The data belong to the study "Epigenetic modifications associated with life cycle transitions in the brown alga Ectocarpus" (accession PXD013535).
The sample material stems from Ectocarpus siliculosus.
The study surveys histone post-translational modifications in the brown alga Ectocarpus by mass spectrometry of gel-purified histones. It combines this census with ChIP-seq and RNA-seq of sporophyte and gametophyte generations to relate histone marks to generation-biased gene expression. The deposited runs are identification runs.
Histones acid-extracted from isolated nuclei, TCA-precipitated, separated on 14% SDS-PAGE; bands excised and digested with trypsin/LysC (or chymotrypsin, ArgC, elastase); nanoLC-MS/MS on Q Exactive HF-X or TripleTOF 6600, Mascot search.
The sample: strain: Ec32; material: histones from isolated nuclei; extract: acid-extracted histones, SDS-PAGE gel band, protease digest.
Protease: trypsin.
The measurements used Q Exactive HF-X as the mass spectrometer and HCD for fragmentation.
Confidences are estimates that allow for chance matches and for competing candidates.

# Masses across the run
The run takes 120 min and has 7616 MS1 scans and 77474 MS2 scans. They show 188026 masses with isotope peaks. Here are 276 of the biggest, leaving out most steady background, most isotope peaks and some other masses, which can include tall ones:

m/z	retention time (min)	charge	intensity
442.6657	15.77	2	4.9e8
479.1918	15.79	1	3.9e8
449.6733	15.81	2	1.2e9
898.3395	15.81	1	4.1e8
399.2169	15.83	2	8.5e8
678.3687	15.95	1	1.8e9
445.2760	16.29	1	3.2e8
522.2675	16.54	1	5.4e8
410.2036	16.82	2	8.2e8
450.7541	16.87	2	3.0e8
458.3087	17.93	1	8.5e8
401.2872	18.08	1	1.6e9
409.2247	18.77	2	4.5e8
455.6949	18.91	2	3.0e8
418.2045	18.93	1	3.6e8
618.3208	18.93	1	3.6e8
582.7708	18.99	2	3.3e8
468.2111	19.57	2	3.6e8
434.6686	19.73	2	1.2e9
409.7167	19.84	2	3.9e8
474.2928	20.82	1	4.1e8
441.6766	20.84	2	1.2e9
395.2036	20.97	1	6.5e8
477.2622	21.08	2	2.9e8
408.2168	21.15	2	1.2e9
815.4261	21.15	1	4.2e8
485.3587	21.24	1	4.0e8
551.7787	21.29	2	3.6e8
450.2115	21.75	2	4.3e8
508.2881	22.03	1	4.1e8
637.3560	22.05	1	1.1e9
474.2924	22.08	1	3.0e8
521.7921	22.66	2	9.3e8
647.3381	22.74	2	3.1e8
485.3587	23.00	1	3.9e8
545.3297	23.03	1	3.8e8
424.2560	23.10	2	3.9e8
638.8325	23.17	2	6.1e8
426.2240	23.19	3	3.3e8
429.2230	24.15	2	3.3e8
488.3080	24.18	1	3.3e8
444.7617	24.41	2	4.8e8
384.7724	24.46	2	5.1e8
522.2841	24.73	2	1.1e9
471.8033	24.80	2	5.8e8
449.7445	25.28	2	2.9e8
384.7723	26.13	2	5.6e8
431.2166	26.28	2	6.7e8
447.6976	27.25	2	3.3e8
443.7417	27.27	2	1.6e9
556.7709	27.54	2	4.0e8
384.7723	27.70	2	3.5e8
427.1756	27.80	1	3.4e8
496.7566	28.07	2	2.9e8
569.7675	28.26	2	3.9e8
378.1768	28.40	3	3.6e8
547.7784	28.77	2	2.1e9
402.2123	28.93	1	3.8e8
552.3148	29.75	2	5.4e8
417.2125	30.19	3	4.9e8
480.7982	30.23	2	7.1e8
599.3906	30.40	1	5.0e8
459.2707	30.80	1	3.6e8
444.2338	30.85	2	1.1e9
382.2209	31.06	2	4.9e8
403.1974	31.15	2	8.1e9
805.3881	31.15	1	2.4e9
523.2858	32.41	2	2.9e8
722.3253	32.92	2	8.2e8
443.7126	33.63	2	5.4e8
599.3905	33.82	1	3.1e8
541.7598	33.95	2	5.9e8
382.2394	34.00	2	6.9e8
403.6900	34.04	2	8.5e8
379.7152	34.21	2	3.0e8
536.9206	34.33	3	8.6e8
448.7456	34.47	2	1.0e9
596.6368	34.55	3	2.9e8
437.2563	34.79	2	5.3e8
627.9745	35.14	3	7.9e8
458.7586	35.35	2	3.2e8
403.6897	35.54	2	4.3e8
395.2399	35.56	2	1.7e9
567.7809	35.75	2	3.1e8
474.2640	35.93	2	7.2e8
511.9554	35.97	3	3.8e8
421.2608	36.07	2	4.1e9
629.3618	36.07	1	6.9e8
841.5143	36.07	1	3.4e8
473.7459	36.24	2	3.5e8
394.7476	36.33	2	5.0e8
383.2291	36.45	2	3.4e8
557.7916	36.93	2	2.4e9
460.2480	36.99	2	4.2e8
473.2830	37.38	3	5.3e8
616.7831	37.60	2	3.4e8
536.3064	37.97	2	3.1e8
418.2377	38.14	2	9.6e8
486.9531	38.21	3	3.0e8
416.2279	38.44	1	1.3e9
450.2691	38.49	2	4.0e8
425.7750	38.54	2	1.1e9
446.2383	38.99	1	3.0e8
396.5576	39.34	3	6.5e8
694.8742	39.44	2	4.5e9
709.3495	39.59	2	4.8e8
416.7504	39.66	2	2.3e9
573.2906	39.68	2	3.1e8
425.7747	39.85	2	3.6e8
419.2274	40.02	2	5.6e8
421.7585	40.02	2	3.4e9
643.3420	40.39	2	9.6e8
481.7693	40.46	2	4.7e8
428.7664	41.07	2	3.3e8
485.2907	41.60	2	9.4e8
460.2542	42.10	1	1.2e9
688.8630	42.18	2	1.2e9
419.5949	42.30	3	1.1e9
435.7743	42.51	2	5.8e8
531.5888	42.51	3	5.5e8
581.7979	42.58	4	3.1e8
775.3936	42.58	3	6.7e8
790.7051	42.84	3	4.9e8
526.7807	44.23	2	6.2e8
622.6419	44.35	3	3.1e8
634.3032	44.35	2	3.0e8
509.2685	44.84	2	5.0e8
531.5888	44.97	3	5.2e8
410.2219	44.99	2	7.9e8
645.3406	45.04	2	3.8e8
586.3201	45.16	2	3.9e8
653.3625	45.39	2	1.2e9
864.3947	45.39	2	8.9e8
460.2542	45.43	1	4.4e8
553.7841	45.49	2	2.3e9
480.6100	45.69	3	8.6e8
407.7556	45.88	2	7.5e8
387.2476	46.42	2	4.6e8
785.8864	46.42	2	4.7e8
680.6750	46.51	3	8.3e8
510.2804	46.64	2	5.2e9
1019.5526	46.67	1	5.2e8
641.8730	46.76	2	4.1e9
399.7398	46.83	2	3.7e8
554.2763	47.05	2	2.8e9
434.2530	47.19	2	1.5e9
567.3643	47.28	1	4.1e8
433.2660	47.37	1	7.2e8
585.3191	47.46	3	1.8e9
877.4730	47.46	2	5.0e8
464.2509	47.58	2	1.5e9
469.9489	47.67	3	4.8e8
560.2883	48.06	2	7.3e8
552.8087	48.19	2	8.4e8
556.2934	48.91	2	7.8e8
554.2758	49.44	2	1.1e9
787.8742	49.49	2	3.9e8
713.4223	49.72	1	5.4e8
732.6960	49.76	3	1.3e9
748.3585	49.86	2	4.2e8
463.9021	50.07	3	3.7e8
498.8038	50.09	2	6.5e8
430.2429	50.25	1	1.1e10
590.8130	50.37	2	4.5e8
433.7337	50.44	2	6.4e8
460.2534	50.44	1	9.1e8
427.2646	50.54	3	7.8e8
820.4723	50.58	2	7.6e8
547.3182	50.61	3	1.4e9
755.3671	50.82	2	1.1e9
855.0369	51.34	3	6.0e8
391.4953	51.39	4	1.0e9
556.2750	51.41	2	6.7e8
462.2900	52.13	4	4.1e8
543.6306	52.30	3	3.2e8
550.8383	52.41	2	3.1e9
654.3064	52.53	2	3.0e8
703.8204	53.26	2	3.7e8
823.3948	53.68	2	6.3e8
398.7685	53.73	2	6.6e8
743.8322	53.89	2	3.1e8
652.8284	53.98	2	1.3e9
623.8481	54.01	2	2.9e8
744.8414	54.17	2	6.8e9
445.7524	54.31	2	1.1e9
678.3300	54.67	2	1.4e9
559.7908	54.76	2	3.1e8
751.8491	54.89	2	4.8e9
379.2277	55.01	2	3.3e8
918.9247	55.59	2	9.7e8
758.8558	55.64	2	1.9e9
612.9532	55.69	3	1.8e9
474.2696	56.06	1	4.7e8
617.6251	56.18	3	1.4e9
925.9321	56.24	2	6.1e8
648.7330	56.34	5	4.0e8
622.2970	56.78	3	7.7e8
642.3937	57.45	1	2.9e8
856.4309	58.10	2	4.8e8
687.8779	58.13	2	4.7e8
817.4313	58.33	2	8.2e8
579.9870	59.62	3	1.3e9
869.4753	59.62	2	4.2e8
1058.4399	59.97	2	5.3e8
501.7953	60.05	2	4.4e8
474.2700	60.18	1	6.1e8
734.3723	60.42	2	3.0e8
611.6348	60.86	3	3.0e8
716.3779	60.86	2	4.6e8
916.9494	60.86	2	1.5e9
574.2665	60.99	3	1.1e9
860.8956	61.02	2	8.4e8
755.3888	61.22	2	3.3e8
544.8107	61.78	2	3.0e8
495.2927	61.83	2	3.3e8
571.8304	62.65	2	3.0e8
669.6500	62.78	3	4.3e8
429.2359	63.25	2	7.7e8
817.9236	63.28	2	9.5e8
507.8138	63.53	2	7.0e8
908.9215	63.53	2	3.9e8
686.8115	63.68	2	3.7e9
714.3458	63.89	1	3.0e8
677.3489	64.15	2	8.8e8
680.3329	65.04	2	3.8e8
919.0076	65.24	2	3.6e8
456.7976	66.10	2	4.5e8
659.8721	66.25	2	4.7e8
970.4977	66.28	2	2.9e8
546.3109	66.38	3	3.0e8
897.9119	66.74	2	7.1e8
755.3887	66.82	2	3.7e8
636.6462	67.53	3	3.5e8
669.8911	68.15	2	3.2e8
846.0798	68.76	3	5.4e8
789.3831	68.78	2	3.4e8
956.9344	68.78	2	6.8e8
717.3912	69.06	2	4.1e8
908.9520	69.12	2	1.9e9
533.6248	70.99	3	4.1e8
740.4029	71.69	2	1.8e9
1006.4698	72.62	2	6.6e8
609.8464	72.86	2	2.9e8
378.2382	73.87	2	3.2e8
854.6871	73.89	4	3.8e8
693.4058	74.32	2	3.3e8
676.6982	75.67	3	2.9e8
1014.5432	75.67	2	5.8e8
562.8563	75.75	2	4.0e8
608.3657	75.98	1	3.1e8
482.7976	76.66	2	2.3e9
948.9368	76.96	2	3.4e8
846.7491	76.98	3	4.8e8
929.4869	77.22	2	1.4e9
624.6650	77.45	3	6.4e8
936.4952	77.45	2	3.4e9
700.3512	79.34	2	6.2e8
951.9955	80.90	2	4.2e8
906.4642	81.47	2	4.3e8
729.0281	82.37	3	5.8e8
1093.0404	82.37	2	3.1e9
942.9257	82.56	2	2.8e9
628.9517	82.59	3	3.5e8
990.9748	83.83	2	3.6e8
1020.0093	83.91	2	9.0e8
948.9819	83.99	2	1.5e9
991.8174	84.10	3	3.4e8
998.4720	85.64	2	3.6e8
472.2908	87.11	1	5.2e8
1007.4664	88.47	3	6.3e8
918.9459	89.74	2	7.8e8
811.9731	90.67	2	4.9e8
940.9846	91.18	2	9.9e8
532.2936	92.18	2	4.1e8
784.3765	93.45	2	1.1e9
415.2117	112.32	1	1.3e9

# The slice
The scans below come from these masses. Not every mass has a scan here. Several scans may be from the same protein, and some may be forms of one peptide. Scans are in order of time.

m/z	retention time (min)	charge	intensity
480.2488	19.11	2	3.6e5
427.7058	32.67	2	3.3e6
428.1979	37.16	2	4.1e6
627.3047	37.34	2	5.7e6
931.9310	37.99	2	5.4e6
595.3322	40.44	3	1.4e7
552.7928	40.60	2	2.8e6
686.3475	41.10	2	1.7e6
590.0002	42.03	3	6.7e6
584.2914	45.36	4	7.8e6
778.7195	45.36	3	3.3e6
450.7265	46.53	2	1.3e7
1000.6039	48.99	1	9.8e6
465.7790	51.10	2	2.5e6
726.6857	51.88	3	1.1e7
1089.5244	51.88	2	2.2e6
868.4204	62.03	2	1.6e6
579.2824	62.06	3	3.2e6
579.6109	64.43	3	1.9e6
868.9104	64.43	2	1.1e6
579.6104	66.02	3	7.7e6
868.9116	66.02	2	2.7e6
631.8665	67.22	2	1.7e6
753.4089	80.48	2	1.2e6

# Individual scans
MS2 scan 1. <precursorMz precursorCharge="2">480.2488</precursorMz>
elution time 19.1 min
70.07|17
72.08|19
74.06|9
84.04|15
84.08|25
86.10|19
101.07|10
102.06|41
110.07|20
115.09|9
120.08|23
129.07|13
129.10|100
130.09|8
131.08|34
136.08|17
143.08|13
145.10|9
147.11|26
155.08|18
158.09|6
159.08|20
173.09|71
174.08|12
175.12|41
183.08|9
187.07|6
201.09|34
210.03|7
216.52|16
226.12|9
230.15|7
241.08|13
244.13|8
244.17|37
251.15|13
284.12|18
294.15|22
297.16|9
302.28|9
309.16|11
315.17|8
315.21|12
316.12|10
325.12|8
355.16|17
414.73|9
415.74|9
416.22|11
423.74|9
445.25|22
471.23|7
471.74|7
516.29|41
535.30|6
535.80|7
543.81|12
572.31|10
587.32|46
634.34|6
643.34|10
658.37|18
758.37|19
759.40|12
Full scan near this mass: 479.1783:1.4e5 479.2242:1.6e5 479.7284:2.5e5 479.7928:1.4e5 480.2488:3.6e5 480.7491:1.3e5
Fragment ions: 175.12 is y1, 445.25 is y4, 516.29 is y5, 587.32 is y6, 658.37 is y7, 201.09 is b2, 158.09 is y1-NH3, 183.08 is b2-H2O, 284.12 is b3-H2O, 355.16 is b4-H2O, 102.06 is a1, 173.09 is a2, 226.12 is ATA-H2O internal, 244.13 is ATA internal, 315.17 is ATAA internal, 74.06 is imm. T, 84.04 is imm. E-H2O, 101.07 is imm. Q
Assignment: EATAAAAQAR
Probability: 0.99
Source protein: GBP5, guanylate-binding protein (Divergent) (GBP5, D8LC12)
Probable second peptide in the scan: AEDAGEAAPK, charge 2, m/z 479.73; its peaks: 147.11 is y1, 244.17 is y2, 315.21 is y3, 316.12 is b3, 572.31 is y6, 643.34 is y7, 758.37 is y8

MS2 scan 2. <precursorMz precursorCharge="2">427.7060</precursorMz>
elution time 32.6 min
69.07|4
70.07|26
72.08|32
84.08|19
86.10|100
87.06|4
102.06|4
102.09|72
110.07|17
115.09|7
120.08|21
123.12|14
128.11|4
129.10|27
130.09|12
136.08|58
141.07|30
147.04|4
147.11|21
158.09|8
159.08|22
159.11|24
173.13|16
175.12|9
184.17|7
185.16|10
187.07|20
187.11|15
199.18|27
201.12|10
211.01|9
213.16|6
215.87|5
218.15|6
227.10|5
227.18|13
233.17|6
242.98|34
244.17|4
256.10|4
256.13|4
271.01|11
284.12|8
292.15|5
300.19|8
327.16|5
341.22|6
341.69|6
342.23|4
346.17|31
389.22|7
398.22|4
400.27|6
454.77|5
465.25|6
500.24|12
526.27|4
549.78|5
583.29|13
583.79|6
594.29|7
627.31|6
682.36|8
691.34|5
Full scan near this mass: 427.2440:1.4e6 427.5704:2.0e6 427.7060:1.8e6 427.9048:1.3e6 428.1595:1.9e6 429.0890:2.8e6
Fragment ions: 147.11 is y1, 465.25 is y4, 594.29 is y5, 691.34 is y6, 346.17 is y6^2, 129.10 is y1-H2O, 130.09 is y1-NH3, 187.11 is y2-NH3, 70.07 is imm. P, 84.08 is imm. K-NH3, 87.06 is imm. N, 102.06 is imm. E, 120.08 is imm. F, 136.08 is imm. Y
Assignment: YPEFNGK
Probability: 0.98
Source protein: PPM-type phosphatase domain-containing protein (Esi_0136_0048, D7FJS4)
Probable second peptide in the scan: ADSVLLVGHGNAK, charge 3, m/z 427.57; its peaks: 187.07 is b2, 218.15 is y2, 389.22 is y4, 526.27 is y5, 583.29 is y6, 682.36 is y7

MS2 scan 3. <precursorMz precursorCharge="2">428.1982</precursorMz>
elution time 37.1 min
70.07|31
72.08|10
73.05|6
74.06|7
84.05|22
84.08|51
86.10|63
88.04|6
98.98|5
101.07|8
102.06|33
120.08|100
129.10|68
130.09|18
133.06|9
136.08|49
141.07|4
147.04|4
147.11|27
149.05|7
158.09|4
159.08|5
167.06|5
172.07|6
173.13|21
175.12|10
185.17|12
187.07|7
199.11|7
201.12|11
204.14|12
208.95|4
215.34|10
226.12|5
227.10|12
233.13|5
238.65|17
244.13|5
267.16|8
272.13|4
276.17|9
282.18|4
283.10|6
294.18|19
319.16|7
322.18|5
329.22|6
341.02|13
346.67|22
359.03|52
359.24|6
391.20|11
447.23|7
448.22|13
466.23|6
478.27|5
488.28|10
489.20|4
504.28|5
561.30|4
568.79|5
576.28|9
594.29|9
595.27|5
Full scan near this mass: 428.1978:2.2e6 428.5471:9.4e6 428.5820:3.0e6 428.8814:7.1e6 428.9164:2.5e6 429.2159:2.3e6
Against scan 2, this peptide measures about 0.98 Da heavier. Recurring here: that scan's y1. Shifted by that mass, divided by the ion's charge: scan 2's y4 to 466.23, y5 to 595.27, y6^2 to 346.67.
Fragment ions: 147.11 is y1, 204.14 is y2, 319.16 is y3, 466.23 is y4, 595.27 is y5, 346.67 is y6^2, 129.10 is y1-H2O, 130.09 is y1-NH3, 448.22 is y4-H2O, 233.13 is a2, 489.20 is PEFN[+0.9840] internal, 70.07 is imm. P, 84.05 is imm. E-H2O, 84.08 is imm. K-NH3, 102.06 is imm. E, 120.08 is imm. F, 136.08 is imm. Y
Assignment: YPEFN[+0.9840]GK
Probability: 0.95
Source protein: PPM-type phosphatase domain-containing protein (Esi_0136_0048, D7FJS4)

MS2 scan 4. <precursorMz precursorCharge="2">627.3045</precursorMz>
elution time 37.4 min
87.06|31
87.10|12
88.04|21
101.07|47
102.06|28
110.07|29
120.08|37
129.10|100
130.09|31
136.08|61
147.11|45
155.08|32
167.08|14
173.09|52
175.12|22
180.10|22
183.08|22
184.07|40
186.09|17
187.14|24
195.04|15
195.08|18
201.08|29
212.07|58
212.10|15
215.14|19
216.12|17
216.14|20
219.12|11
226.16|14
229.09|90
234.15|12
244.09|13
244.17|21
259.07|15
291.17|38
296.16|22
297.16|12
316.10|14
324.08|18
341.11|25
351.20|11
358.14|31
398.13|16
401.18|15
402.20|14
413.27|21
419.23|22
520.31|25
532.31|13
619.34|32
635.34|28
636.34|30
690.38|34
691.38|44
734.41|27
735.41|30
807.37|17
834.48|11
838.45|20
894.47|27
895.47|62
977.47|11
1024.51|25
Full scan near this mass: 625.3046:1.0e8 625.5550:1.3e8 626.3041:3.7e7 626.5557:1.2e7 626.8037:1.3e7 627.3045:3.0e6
Fragment ions: 147.11 is y1, 234.15 is y2, 291.17 is y3, 419.23 is y4, 532.31 is y5, 619.34 is y6, 690.38 is y7, 894.47 is y9, 229.09 is b2, 358.14 is b3, 129.10 is y1-H2O, 130.09 is y1-NH3, 216.14 is y2-H2O, 402.20 is y4-NH3, 212.07 is b2-NH3, 341.11 is b3-NH3, 398.13 is b4-NH3, 87.06 is a1, 101.07 is imm. Q, 102.06 is imm. E, 120.08 is imm. F, 691.38 is y7 13C, 895.47 is y9 13C
Assignment: NNEGFASLQGSK picked at isotope +2
Probability: 0.99
Source protein: PPM-type phosphatase domain-containing protein (Esi_0136_0048, D7FJS4)

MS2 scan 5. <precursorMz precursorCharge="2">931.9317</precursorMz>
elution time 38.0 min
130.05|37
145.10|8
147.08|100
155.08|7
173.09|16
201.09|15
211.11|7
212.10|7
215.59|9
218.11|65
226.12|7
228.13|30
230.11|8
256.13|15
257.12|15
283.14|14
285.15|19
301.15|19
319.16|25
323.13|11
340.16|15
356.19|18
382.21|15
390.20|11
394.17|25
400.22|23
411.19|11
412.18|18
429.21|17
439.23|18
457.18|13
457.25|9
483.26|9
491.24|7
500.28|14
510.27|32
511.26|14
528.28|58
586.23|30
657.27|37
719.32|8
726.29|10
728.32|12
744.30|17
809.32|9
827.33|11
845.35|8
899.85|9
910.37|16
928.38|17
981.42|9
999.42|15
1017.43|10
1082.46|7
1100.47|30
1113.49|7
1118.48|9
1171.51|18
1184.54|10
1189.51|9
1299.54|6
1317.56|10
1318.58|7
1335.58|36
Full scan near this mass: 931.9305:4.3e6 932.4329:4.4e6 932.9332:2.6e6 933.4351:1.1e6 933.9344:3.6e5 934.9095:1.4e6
Fragment ions: 147.08 is y1, 218.11 is y2, 319.16 is y3, 390.20 is y4, 491.24 is y5, 1335.58 is y13, 228.13 is b2, 285.15 is b3, 356.19 is b4, 528.28 is b6, 1184.54 is b12, 130.05 is y1-NH3, 201.09 is y2-NH3, 301.15 is y3-H2O, 211.11 is b2-NH3, 439.23 is b5-H2O, 510.27 is b6-H2O, 500.28 is a6, 145.10 is AT-CO internal, 155.08 is PG internal, 173.09 is AT internal, 212.10 is GAT-H2O internal, 226.12 is APG internal, 230.11 is GAT internal, 257.12 is QGA internal, 586.23 is PGC[+71.0371]QE internal, 657.27 is PGC[+71.0371]QEA internal
Assignment: VQGATAPGC[+71.0371]QEASTTATAQ
Probability: 0.70
Source protein: PPM-type phosphatase domain-containing protein (Esi_0136_0048, D7FJS4), if the peptide is right

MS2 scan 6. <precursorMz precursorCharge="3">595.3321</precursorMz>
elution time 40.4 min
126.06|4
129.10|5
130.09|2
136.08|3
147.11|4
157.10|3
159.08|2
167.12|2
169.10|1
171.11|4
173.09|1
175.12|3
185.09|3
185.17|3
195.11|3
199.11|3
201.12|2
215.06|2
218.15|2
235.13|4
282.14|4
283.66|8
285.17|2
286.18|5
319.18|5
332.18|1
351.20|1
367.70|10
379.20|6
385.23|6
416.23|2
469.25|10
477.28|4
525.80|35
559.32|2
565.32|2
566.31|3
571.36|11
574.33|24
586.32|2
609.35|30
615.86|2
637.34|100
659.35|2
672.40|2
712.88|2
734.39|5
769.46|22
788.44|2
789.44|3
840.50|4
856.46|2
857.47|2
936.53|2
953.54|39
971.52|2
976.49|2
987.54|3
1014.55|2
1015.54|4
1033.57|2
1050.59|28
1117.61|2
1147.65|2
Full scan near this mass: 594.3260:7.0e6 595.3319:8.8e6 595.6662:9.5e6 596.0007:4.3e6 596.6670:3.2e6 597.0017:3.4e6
Fragment ions: no assignments
Assignment: none found

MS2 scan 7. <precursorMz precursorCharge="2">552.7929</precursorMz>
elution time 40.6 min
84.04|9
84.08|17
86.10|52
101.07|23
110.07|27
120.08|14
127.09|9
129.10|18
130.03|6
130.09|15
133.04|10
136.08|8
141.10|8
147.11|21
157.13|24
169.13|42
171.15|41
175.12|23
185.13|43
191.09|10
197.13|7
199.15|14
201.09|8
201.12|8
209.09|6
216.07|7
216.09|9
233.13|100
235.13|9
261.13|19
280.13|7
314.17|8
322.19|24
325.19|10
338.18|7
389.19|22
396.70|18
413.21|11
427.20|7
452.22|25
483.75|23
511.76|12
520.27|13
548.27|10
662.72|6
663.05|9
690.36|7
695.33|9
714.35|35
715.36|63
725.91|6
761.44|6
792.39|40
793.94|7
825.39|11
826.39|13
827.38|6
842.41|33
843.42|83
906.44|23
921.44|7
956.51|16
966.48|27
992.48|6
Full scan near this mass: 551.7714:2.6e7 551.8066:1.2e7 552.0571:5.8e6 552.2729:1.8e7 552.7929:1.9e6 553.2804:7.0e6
Fragment ions: 147.11 is y1, 690.36 is y6, 906.44 is y8, 199.15 is b2, 129.10 is y1-H2O, 130.09 is y1-NH3, 171.15 is a2, 84.08 is imm. K-NH3, 86.10 is imm. L/I
Assignment: VVTDIDDTVK
Probability: 0.90
Source protein: Uncharacterized protein (Esi_0085_0100, D7G7V3)
Probable second peptide in the scan: M[+15.9949]LQYVNYR, charge 2, m/z 551.77; its peaks: 175.12 is y1, 261.13 is b2, 338.18 is y2, 389.19 is b3, 452.22 is y3, 714.35 is y5, 842.41 is y6

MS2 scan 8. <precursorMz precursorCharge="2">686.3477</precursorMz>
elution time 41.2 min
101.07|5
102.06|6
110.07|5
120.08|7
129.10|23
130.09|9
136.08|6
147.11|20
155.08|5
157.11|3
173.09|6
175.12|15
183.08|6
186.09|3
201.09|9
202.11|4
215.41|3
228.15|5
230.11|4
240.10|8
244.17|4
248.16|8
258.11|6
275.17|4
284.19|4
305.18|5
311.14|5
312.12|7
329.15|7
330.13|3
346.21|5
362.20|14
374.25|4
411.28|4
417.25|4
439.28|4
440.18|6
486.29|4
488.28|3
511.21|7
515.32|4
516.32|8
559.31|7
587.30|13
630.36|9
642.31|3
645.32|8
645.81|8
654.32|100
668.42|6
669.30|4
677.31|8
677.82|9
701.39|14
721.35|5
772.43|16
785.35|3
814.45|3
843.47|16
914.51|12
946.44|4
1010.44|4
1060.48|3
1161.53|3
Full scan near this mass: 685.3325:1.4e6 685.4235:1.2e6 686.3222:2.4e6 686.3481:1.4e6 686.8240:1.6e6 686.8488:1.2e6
Fragment ions: 147.11 is y1, 275.17 is y3, 346.21 is y4, 417.25 is y5, 488.28 is y6, 559.31 is y7, 630.36 is y8, 701.39 is y9, 772.43 is y10, 843.47 is y11, 914.51 is y12, 201.09 is b2, 330.13 is b3, 129.10 is y1-H2O, 130.09 is y1-NH3, 183.08 is b2-H2O, 312.12 is b3-H2O, 440.18 is b4-H2O, 511.21 is b5-H2O, 102.06 is a1, 173.09 is a2, 311.14 is AEQ-H2O internal, 329.15 is AEQ internal, 101.07 is imm. Q
Assignment: EAEQAAAAAAAAAGAK
Probability: 0.99
Source protein: GBP5, guanylate-binding protein (Divergent) (GBP5, D8LC12)
Probable second peptide in the scan: RAPFDM[+15.9949]FEGGTK, charge 2, m/z 686.32; its peaks: 228.15 is b2, 248.16 is y2, 305.18 is y3, 362.20 is y4, 587.30 is b5, 785.35 is y7, 1010.44 is b8

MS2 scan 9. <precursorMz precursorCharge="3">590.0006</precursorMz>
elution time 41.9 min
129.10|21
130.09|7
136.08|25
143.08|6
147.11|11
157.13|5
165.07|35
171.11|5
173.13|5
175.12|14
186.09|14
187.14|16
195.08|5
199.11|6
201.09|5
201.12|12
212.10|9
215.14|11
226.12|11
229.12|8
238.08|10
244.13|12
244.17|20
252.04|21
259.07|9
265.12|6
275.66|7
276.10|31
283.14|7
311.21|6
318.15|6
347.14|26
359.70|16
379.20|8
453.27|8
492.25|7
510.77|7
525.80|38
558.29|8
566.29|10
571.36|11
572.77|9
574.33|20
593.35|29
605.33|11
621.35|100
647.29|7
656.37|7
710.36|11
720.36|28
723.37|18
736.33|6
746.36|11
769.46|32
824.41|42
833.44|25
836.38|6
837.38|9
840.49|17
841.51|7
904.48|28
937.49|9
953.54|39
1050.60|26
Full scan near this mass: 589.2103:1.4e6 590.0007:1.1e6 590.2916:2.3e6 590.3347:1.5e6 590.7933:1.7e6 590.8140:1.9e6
Fragment ions: no assignments
Assignment: none found

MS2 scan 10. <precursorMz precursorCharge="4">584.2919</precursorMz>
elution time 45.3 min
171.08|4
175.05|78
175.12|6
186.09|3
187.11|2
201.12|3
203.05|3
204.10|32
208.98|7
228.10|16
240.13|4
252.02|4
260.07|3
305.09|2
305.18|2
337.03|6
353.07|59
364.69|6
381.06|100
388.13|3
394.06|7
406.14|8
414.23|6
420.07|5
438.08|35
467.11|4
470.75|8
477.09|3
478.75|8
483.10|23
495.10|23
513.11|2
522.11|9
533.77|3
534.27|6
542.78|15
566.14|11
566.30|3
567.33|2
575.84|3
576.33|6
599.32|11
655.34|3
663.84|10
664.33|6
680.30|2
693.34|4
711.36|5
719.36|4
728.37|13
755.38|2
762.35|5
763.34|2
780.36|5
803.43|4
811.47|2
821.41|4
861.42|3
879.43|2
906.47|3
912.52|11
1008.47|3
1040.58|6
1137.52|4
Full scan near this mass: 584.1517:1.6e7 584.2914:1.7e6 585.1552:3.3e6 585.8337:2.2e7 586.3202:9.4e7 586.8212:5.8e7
Fragment ions: 175.12 is y1, 364.69 is y6^2, 414.23 is y7^2, 478.75 is y8^2, 542.78 is y9^2, 599.32 is y10^2, 663.84 is y11^2, 821.41 is y14^2, 906.47 is y16^2, 693.34 is b7, 780.36 is b8, 879.43 is b9, 1008.47 is b10, 1137.52 is b11, 711.36 is y6-NH3, 533.77 is y9-H2O^2, 534.27 is y9-NH3^2, 719.36 is y12-H2O^2, 762.35 is b8-H2O, 763.34 is b8-NH3, 861.42 is b9-H2O
Assignment: AAENHGISVEELQEVPEGNRR
Probability: 0.99
Source protein: PPM-type phosphatase domain-containing protein (Esi_0136_0048, D7FJS4)
Probable second peptide in the scan: KQTFLFVGTK, charge 2, m/z 584.84; its peaks: 305.18 is y3, 811.47 is y7, 912.52 is y8, 1040.58 is y9

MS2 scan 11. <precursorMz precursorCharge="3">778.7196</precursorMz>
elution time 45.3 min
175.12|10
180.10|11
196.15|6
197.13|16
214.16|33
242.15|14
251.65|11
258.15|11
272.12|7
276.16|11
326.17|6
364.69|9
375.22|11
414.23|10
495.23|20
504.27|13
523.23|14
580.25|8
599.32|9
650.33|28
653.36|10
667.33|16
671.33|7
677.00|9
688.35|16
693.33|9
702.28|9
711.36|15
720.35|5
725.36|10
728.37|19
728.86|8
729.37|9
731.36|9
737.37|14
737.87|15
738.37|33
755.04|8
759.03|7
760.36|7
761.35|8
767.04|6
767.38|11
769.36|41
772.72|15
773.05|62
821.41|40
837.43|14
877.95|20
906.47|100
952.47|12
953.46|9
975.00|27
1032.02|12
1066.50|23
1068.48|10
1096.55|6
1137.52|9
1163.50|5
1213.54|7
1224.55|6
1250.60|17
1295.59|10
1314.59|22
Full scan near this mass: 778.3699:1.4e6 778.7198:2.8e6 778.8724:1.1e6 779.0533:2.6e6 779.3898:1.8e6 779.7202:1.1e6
The same neutral mass as scan 10, at another charge and at about the same time. The peaks in common include scan 10's b7, b11, y1, y6^2, y7^2, y10^2, y14^2 and y16^2.
Fragment ions: 175.12 is y1, 251.65 is y4^2, 728.37 is y6, 364.69 is y6^2, 414.23 is y7^2, 599.32 is y10^2, 821.41 is y14^2, 877.95 is y15^2, 906.47 is y16^2, 975.00 is y17^2, 1032.02 is y18^2, 688.35 is y18^3, 1096.55 is y19^2, 731.36 is y19^3, 755.04 is y20^3, 272.12 is b3, 523.23 is b5, 580.25 is b6, 693.33 is b7, 1137.52 is b11, 1250.60 is b12, 711.36 is y6-NH3, 495.23 is a5, 772.72 is p-H2O^3, 773.05 is p-NH3^3, 197.13 is VP internal, 258.15 is GIS internal, 326.17 is EVP internal
Assignment: AAENHGISVEELQEVPEGNRR
Probability: 0.99
Source protein: PPM-type phosphatase domain-containing protein (Esi_0136_0048, D7FJS4)
Probable second peptide in the scan: QITM[+15.9949]NDVAYEVEK, charge 2, m/z 778.37; its peaks: 242.15 is b2, 276.16 is y2, 375.22 is y3, 504.27 is y4, 667.33 is y5, 738.37 is y6, 837.43 is y7, 952.47 is y8, 1066.50 is y9, 1213.54 is y10, 1314.59 is y11

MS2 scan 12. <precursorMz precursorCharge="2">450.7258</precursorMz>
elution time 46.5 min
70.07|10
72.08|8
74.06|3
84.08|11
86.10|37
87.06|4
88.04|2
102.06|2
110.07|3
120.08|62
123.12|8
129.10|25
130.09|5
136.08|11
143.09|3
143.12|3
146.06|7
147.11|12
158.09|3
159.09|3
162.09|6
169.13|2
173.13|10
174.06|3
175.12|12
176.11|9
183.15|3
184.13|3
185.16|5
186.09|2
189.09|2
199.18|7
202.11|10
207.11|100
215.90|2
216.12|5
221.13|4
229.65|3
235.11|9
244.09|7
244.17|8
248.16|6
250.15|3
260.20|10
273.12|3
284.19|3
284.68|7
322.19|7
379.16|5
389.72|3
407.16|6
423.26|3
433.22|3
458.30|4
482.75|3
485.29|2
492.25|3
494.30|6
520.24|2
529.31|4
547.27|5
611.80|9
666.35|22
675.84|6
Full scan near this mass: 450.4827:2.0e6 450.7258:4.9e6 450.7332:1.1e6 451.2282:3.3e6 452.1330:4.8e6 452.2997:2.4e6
Fragment ions: 147.11 is y1, 260.20 is y2, 423.26 is y3, 494.30 is y4, 666.35 is y6, 235.11 is b2, 407.16 is b4, 129.10 is y1-H2O, 130.09 is y1-NH3, 207.11 is a2, 379.16 is a4, 244.09 is GDA internal, 84.08 is imm. K-NH3, 86.10 is imm. L/I, 88.04 is imm. D, 120.08 is imm. F, 136.08 is imm. Y
Assignment: SFGDAYLK
Probability: 0.99
Source protein: PPM-type phosphatase domain-containing protein (Esi_0136_0048, D7FJS4)

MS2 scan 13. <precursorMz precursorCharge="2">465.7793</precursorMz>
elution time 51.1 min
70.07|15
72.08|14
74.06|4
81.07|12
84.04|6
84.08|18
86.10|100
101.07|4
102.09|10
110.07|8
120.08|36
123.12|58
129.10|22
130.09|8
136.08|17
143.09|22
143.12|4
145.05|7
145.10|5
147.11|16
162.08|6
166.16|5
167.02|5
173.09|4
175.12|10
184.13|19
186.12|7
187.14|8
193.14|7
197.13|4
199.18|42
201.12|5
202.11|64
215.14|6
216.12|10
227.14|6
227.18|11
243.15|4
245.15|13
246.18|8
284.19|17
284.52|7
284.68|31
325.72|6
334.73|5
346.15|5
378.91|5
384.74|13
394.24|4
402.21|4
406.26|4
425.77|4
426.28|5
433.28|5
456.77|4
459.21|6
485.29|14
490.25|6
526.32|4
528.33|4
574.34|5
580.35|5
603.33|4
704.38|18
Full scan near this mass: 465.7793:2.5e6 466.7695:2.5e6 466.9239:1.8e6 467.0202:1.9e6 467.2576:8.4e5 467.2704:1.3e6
Fragment ions: 147.11 is y1, 246.18 is y2, 490.25 is y4, 603.33 is y5, 704.38 is y6, 227.18 is b2, 129.10 is y1-H2O, 130.09 is y1-NH3, 199.18 is a2, 456.77 is p-H2O^2, 459.21 is TIDE internal, 72.08 is imm. V, 74.06 is imm. T, 84.04 is imm. E-H2O, 84.08 is imm. K-NH3, 86.10 is imm. L/I
Assignment: LLTIDEVK
Probability: 0.99
Source protein: Uncharacterized protein (Esi_0097_0006, D7G998)

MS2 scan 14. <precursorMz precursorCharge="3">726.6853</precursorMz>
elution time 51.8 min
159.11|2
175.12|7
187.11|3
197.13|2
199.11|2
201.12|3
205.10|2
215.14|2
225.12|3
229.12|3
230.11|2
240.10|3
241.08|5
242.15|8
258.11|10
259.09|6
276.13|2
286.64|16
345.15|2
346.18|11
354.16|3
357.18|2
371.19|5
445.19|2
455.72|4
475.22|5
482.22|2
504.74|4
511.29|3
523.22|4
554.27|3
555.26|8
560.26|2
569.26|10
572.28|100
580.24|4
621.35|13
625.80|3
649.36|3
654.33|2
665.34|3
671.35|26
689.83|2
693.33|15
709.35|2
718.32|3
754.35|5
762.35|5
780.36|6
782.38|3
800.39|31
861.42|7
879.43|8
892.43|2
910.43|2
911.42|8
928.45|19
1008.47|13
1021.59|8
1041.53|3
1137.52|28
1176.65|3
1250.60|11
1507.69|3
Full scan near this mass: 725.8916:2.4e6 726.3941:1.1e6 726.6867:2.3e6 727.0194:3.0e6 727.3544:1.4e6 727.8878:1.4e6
Compared with scan 11, this peptide measures about 156.10 Da lighter. Recurring here: that scan's b5, b6, b7, b11, b12 and y1. Shifted by that mass, divided by the ion's charge: that scan's y6 to 572.28 (y5 here), y6^2 to 286.64 (y5^2 here).
Fragment ions: 175.12 is y1, 346.18 is y3, 475.22 is y4, 572.28 is y5, 286.64 is y5^2, 671.35 is y6, 800.39 is y7, 928.45 is y8, 1041.53 is y9, 523.22 is b5, 580.24 is b6, 693.33 is b7, 780.36 is b8, 879.43 is b9, 1008.47 is b10, 504.74 is b10^2, 1137.52 is b11, 569.26 is b11^2, 1250.60 is b12, 625.80 is b12^2, 689.83 is b13^2, 1507.69 is b14, 754.35 is b14^2, 555.26 is y5-NH3, 782.38 is y7-H2O, 910.43 is y8-H2O, 911.42 is y8-NH3, 455.72 is y8-H2O^2, 762.35 is b8-H2O, 861.42 is b9-H2O, 560.26 is b11-H2O^2, 665.34 is a7, 159.11 is SV-CO internal, 187.11 is SV internal, 197.13 is VP internal, 201.12 is IS internal, 229.12 is VE internal, 230.11 is QE-CO internal, 240.10 is QE-H2O internal, 241.08 is EE-H2O internal, 242.15 is LQ internal, 258.11 is QE internal, 259.09 is EE internal, 357.18 is QEV internal, 371.19 is ELQ internal, 445.19 is SVEE internal
Assignment: AAENHGISVEELQEVPEGNR
Probability: 0.99
Source protein: PPM-type phosphatase domain-containing protein (Esi_0136_0048, D7FJS4)

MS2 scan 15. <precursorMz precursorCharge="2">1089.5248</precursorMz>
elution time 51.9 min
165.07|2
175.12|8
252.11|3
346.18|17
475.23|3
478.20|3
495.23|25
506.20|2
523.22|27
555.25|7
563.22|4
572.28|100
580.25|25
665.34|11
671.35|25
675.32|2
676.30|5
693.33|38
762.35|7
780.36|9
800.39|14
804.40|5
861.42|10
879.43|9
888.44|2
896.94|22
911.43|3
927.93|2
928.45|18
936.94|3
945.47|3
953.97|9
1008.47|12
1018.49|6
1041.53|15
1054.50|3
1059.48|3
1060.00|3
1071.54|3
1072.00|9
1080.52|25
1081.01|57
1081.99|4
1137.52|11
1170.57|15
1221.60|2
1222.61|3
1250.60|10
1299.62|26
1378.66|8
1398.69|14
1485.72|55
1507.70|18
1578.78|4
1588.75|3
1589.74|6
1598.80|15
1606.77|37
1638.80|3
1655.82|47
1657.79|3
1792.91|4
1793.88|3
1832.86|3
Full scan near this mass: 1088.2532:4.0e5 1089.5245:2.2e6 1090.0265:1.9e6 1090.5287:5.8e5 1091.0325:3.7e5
Same neutral mass as scan 14, in a different charge state and at about the same time. Recurring here: that scan's y1, y3, y4, y5, y6, y7, y8 and y9.
Fragment ions: 175.12 is y1, 346.18 is y3, 475.23 is y4, 572.28 is y5, 671.35 is y6, 800.39 is y7, 928.45 is y8, 1041.53 is y9, 1170.57 is y10, 1299.62 is y11, 1398.69 is y12, 1485.72 is y13, 1598.80 is y14, 1655.82 is y15, 896.94 is y16^2, 953.97 is y17^2, 1018.49 is y18^2, 523.22 is b5, 580.25 is b6, 693.33 is b7, 780.36 is b8, 879.43 is b9, 1008.47 is b10, 1137.52 is b11, 1250.60 is b12, 1378.66 is b13, 1507.70 is b14, 1606.77 is b15, 1832.86 is b17, 555.25 is y5-NH3, 911.43 is y8-NH3, 1638.80 is y15-NH3, 888.44 is y16-NH3^2, 506.20 is b5-NH3, 563.22 is b6-NH3, 675.32 is b7-H2O, 676.30 is b7-NH3, 762.35 is b8-H2O, 861.42 is b9-H2O, 1588.75 is b15-H2O, 1589.74 is b15-NH3, 495.23 is a5, 665.34 is a7, 1222.61 is a12, 1578.78 is a15, 1080.52 is p-H2O^2, 1081.01 is p-NH3^2, 252.11 is NH internal
Assignment: AAENHGISVEELQEVPEGNR
Probability: 0.99
Source protein: PPM-type phosphatase domain-containing protein (Esi_0136_0048, D7FJS4)

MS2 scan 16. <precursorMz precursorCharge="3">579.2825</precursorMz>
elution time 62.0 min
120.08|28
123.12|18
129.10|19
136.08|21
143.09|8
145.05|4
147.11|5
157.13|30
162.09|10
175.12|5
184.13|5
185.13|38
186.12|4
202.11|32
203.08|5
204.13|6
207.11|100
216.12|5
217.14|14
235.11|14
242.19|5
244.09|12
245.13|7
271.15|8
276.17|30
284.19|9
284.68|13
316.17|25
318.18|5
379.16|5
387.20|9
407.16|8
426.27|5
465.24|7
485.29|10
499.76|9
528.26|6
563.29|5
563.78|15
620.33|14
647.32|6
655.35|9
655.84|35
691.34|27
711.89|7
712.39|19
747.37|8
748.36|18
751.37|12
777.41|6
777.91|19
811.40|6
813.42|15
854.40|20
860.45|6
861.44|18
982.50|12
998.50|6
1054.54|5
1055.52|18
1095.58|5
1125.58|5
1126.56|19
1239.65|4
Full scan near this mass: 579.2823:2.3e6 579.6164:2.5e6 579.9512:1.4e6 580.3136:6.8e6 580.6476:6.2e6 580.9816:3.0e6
Against scan 12, the neutral mass is about 835.39 Da heavier. Shared peaks include that scan's b2, b4 and y1. Moved by the same mass: that scan's y2 to 1095.58 (y9 here).
Fragment ions: 147.11 is y1, 204.13 is y2, 318.18 is y3, 465.24 is y4, 691.34 is y6, 854.40 is y7, 982.50 is y8, 1095.58 is y9, 751.37 is y13^2, 235.11 is b2, 407.16 is b4, 129.10 is y1-H2O, 186.12 is y2-H2O, 207.11 is a2, 379.16 is a4, 244.09 is GDA internal, 120.08 is imm. F, 136.08 is imm. Y
Assignment: SFGDAYLKYPEFNGK
Probability: 0.99
Source protein: PPM-type phosphatase domain-containing protein (Esi_0136_0048, D7FJS4)
Probable second peptide in the scan: IAMLAIAGHLTQQNTR, charge 3, m/z 579.99; its peaks: 175.12 is y1, 185.13 is b2, 276.17 is y2, 316.17 is b3, 747.37 is y6, 860.45 is y7, 1054.54 is y9

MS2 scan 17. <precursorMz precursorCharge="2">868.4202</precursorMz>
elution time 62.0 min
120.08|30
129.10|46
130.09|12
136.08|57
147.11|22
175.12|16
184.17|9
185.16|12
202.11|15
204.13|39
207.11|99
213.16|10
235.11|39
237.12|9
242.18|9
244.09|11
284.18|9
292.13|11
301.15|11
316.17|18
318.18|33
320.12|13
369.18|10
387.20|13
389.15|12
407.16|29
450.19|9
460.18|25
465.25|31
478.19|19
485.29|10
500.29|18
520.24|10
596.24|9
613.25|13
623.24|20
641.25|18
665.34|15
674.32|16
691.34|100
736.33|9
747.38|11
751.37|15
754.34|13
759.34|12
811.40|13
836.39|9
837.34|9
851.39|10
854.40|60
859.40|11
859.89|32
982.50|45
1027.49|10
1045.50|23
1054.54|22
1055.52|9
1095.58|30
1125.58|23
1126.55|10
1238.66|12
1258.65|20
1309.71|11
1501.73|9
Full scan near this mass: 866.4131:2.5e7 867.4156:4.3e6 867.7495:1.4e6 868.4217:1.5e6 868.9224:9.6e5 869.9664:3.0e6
Same neutral mass as scan 16, in a different charge state and at about the same time. Shared peaks include scan 16's y2, y3, y4, y6, y7, y8, y9 and y13^2.
Fragment ions: 147.11 is y1, 204.13 is y2, 318.18 is y3, 465.25 is y4, 691.34 is y6, 854.40 is y7, 982.50 is y8, 1095.58 is y9, 1258.65 is y10, 665.34 is y11^2, 1501.73 is y13, 751.37 is y13^2, 235.11 is b2, 292.13 is b3, 407.16 is b4, 478.19 is b5, 641.25 is b6, 754.34 is b7, 1045.50 is b9, 129.10 is y1-H2O, 130.09 is y1-NH3, 301.15 is y3-NH3, 674.32 is y6-NH3, 836.39 is y7-H2O, 389.15 is b4-H2O, 460.18 is b5-H2O, 623.24 is b6-H2O, 736.33 is b7-H2O, 1027.49 is b9-H2O, 207.11 is a2, 242.18 is LK internal, 244.09 is GDA internal, 320.12 is FGD internal, 120.08 is imm. F, 136.08 is imm. Y
Assignment: SFGDAYLKYPEFNGK
Probability: 0.99
Source protein: PPM-type phosphatase domain-containing protein (Esi_0136_0048, D7FJS4)

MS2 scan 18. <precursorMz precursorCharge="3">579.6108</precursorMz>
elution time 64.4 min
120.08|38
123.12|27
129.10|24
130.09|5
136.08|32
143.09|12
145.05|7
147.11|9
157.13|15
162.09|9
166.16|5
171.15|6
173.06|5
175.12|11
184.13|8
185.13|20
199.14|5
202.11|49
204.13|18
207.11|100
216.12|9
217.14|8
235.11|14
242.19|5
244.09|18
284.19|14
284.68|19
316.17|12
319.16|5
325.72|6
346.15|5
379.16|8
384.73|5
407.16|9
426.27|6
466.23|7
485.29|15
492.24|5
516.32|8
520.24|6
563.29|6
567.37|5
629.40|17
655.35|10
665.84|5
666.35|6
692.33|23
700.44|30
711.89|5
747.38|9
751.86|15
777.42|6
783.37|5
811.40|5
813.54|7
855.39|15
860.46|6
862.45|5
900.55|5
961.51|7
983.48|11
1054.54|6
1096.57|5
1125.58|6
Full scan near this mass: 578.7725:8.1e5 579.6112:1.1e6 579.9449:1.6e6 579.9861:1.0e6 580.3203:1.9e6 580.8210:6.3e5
Compared with scan 17, the neutral mass is about 0.98 Da heavier. Recurring here: scan 17's b2, b4, y1 and y2. Moved by the same mass: that scan's y3 to 319.16, y4 to 466.23, y6 to 692.33, y7 to 855.39, y8 to 983.48.
Fragment ions: 147.11 is y1, 204.13 is y2, 319.16 is y3, 466.23 is y4, 692.33 is y6, 855.39 is y7, 983.48 is y8, 492.24 is y8^2, 1096.57 is y9, 665.84 is y11^2, 751.86 is y13^2, 235.11 is b2, 407.16 is b4, 129.10 is y1-H2O, 130.09 is y1-NH3, 207.11 is a2, 379.16 is a4, 244.09 is GDA internal, 120.08 is imm. F, 136.08 is imm. Y, 666.35 is y11^2 13C
Assignment: SFGDAYLKYPEFN[+0.9840]GK
Probability: 0.99
Source protein: PPM-type phosphatase domain-containing protein (Esi_0136_0048, D7FJS4)

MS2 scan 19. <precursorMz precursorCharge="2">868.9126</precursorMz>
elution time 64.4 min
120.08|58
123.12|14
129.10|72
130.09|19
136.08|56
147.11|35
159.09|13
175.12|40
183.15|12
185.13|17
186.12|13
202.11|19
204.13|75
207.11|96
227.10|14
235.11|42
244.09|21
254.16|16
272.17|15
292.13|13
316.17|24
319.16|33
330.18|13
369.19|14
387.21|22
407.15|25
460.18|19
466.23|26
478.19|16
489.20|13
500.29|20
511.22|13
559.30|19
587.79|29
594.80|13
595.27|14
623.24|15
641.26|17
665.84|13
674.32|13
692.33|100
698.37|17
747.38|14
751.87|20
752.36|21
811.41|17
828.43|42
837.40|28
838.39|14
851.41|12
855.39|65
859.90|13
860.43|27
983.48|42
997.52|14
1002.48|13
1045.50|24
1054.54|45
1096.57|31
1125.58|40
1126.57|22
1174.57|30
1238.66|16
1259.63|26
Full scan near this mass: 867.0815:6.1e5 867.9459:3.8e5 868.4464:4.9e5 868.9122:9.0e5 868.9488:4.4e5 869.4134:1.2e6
The same neutral mass as scan 18, at another charge and at about the same time. Shared peaks include scan 18's y3, y4, y6, y7, y8, y9, y11^2 and y13^2.
Fragment ions: 147.11 is y1, 204.13 is y2, 319.16 is y3, 466.23 is y4, 595.27 is y5, 692.33 is y6, 855.39 is y7, 983.48 is y8, 1096.57 is y9, 1259.63 is y10, 665.84 is y11^2, 751.87 is y13^2, 235.11 is b2, 292.13 is b3, 407.15 is b4, 478.19 is b5, 641.26 is b6, 1045.50 is b9, 129.10 is y1-H2O, 130.09 is y1-NH3, 186.12 is y2-H2O, 674.32 is y6-H2O, 460.18 is b5-H2O, 207.11 is a2, 859.90 is p-H2O^2, 227.10 is PE internal, 244.09 is GDA internal, 489.20 is PEFN[+0.9840] internal, 120.08 is imm. F, 136.08 is imm. Y
Assignment: SFGDAYLKYPEFN[+0.9840]GK
Probability: 0.99
Source protein: PPM-type phosphatase domain-containing protein (Esi_0136_0048, D7FJS4)

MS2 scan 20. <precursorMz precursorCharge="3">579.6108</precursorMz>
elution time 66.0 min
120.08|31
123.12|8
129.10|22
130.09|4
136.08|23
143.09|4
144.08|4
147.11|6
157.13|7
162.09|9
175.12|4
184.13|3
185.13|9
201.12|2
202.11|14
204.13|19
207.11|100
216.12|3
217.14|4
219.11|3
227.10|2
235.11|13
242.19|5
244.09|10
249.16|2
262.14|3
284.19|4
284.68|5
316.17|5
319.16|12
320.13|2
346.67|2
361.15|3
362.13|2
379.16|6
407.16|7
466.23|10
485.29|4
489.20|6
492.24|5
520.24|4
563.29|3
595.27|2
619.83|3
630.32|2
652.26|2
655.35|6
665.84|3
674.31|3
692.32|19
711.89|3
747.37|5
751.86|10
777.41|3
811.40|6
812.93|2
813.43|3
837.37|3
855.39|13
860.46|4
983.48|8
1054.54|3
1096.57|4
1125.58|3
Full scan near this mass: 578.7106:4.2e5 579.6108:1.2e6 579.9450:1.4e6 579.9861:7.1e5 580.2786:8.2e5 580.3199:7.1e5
Same precursor as scan 18, but 2 min later. Shared peaks include scan 18's y4, y6, y7, y8, y8^2, y9, y11^2 and y13^2.
Fragment ions: 147.11 is y1, 204.13 is y2, 319.16 is y3, 466.23 is y4, 595.27 is y5, 692.32 is y6, 346.67 is y6^2, 855.39 is y7, 983.48 is y8, 492.24 is y8^2, 1096.57 is y9, 630.32 is y10^2, 665.84 is y11^2, 751.86 is y13^2, 235.11 is b2, 407.16 is b4, 129.10 is y1-H2O, 130.09 is y1-NH3, 674.31 is y6-H2O, 837.37 is y7-H2O, 207.11 is a2, 379.16 is a4, 227.10 is PE internal, 242.19 is LK internal, 244.09 is GDA internal, 489.20 is PEFN[+0.9840] internal, 120.08 is imm. F, 136.08 is imm. Y
Assignment: SFGDAYLKYPEFN[+0.9840]GK
Probability: 0.99
Source protein: PPM-type phosphatase domain-containing protein (Esi_0136_0048, D7FJS4)

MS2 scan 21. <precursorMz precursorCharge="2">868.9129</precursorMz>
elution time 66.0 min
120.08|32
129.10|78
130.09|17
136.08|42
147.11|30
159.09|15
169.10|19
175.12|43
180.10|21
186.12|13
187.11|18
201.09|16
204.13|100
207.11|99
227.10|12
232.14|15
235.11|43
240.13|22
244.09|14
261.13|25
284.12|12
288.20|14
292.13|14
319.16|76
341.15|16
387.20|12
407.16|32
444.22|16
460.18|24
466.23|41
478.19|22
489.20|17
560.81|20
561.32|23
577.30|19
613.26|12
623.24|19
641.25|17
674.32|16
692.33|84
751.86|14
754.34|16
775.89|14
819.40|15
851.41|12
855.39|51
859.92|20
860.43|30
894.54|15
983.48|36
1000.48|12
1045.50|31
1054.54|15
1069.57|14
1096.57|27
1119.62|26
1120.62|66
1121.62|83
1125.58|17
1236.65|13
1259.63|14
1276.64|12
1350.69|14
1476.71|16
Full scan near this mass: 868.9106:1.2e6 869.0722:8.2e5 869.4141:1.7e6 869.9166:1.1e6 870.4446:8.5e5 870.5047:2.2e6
Same precursor as scan 19, but 2 min later. Shared peaks include scan 19's y3, y4, y6, y7, y8, y9, y10 and y13^2.
Fragment ions: 147.11 is y1, 204.13 is y2, 319.16 is y3, 466.23 is y4, 692.33 is y6, 855.39 is y7, 983.48 is y8, 1096.57 is y9, 1259.63 is y10, 751.86 is y13^2, 235.11 is b2, 292.13 is b3, 407.16 is b4, 478.19 is b5, 641.25 is b6, 754.34 is b7, 1045.50 is b9, 129.10 is y1-H2O, 130.09 is y1-NH3, 186.12 is y2-H2O, 187.11 is y2-NH3, 674.32 is y6-H2O, 460.18 is b5-H2O, 623.24 is b6-H2O, 207.11 is a2, 613.26 is a6, 227.10 is PE internal, 244.09 is GDA internal, 489.20 is PEFN[+0.9840] internal, 120.08 is imm. F, 136.08 is imm. Y
Assignment: SFGDAYLKYPEFN[+0.9840]GK
Probability: 0.99
Source protein: PPM-type phosphatase domain-containing protein (Esi_0136_0048, D7FJS4)

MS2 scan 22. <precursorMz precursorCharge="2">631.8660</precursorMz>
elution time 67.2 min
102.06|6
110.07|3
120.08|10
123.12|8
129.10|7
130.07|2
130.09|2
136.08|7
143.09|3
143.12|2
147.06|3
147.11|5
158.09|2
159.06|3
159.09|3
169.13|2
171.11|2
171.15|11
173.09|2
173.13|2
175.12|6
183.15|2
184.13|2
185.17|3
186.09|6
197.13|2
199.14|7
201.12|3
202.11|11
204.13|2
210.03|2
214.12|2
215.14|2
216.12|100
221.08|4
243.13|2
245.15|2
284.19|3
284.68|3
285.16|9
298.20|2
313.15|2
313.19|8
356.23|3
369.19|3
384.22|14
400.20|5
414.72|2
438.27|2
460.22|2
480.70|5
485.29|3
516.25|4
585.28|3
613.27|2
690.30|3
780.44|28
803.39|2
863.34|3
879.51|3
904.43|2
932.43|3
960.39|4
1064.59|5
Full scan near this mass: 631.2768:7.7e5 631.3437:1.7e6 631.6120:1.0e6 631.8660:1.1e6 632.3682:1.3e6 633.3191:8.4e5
Fragment ions: 175.12 is y1, 780.44 is y6, 879.51 is y7, 1064.59 is y9, 199.14 is b2, 313.19 is b3, 384.22 is b4, 158.09 is y1-NH3, 171.15 is a2, 356.23 is a4, 285.16 is VNA internal, 120.08 is imm. F, 136.08 is imm. Y
Assignment: VVNAVPVVYFR
Probability: 0.99
Source protein: Uncharacterized protein (Esi_0085_0100, D7G7V3)

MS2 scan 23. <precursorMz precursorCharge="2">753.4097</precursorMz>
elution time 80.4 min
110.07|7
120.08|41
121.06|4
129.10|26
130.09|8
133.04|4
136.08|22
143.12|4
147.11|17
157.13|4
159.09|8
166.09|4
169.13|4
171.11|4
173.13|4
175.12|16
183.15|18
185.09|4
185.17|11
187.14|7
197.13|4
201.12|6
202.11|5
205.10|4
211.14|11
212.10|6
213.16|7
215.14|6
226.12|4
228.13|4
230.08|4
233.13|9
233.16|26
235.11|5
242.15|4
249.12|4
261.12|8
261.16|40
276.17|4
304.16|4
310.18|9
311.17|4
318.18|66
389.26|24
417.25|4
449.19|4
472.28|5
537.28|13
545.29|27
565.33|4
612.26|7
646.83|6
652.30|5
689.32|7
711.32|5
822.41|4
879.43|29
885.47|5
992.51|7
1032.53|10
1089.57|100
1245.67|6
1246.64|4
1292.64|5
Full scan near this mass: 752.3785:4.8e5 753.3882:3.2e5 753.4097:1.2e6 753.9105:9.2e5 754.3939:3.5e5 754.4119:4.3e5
Fragment ions: 175.12 is y1, 537.28 is y4, 652.30 is y5, 822.41 is y7, 879.43 is y8, 992.51 is y9, 1089.57 is y10, 545.29 is y10^2, 1245.67 is y12, 261.16 is b2, 318.18 is b3, 417.25 is b4, 233.16 is a2, 389.26 is a4, 143.12 is LG-CO internal, 169.13 is VP-CO internal, 171.11 is LG internal, 183.15 is PL-CO internal, 197.13 is VP internal, 205.10 is FG internal, 211.14 is PL internal, 228.13 is LGG internal, 304.16 is FGV internal, 120.08 is imm. F, 136.08 is imm. Y
Assignment: LFGVPLGGIDAQYR
Probability: 0.99
Source protein: Uncharacterized protein (Esi_0085_0100, D7G7V3)

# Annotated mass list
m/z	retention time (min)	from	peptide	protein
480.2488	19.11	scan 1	EATAAAAQAR	GBP5
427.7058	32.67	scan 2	YPEFNGK	PPM-type phosphatase domain-containing protein (D7FJS4)
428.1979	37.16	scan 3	YPEFN[+0.9840]GK	PPM-type phosphatase domain-containing protein (D7FJS4)
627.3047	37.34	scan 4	NNEGFASLQGSK picked at isotope +2	PPM-type phosphatase domain-containing protein (D7FJS4)
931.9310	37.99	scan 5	VQGATAPGC[+71.0371]QEASTTATAQ (uncertain)	PPM-type phosphatase domain-containing protein (D7FJS4), if the peptide is right
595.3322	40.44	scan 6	unknown	-
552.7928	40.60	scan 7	VVTDIDDTVK	Uncharacterized protein (D7G7V3)
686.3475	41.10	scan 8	EAEQAAAAAAAAAGAK	GBP5
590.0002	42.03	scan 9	unknown	-
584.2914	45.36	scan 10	AAENHGISVEELQEVPEGNRR	PPM-type phosphatase domain-containing protein (D7FJS4)
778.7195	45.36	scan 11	AAENHGISVEELQEVPEGNRR	PPM-type phosphatase domain-containing protein (D7FJS4)
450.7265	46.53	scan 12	SFGDAYLK	PPM-type phosphatase domain-containing protein (D7FJS4)
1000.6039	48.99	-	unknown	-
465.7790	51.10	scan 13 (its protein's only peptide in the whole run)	LLTIDEVK	Uncharacterized protein (D7G998) (rests on one peptide)
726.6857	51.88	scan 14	AAENHGISVEELQEVPEGNR	PPM-type phosphatase domain-containing protein (D7FJS4)
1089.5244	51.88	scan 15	AAENHGISVEELQEVPEGNR	PPM-type phosphatase domain-containing protein (D7FJS4)
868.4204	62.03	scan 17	SFGDAYLKYPEFNGK	PPM-type phosphatase domain-containing protein (D7FJS4)
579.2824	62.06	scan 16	SFGDAYLKYPEFNGK	PPM-type phosphatase domain-containing protein (D7FJS4)
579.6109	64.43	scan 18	SFGDAYLKYPEFN[+0.9840]GK	PPM-type phosphatase domain-containing protein (D7FJS4)
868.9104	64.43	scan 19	SFGDAYLKYPEFN[+0.9840]GK	PPM-type phosphatase domain-containing protein (D7FJS4)
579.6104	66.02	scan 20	SFGDAYLKYPEFN[+0.9840]GK	PPM-type phosphatase domain-containing protein (D7FJS4)
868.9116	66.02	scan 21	SFGDAYLKYPEFN[+0.9840]GK	PPM-type phosphatase domain-containing protein (D7FJS4)
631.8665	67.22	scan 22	VVNAVPVVYFR	Uncharacterized protein (D7G7V3)
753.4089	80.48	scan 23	LFGVPLGGIDAQYR	Uncharacterized protein (D7G7V3)

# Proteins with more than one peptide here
- Scans 1 and 8: 2 peptides of GBP5, guanylate-binding protein (Divergent) (GBP5, D8LC12). These scans cover residues 730-739 and 808-823 of its 1053 residues.
- Scans 2, 3, 4, 10, 11, 12, 14, 15, 16, 17, 18, 19, 20 and 21: 6 peptides of PPM-type phosphatase domain-containing protein (Esi_0136_0048, D7FJS4). These scans cover residues 303-317, 401-421 and 440-451 of its 470 residues. Scan 5 may belong here too.
- Scans 7, 22 and 23: 3 peptides of Uncharacterized protein (Esi_0085_0100, D7G7V3). These scans cover residues 98-107, 114-127 and 292-302 of its 404 residues.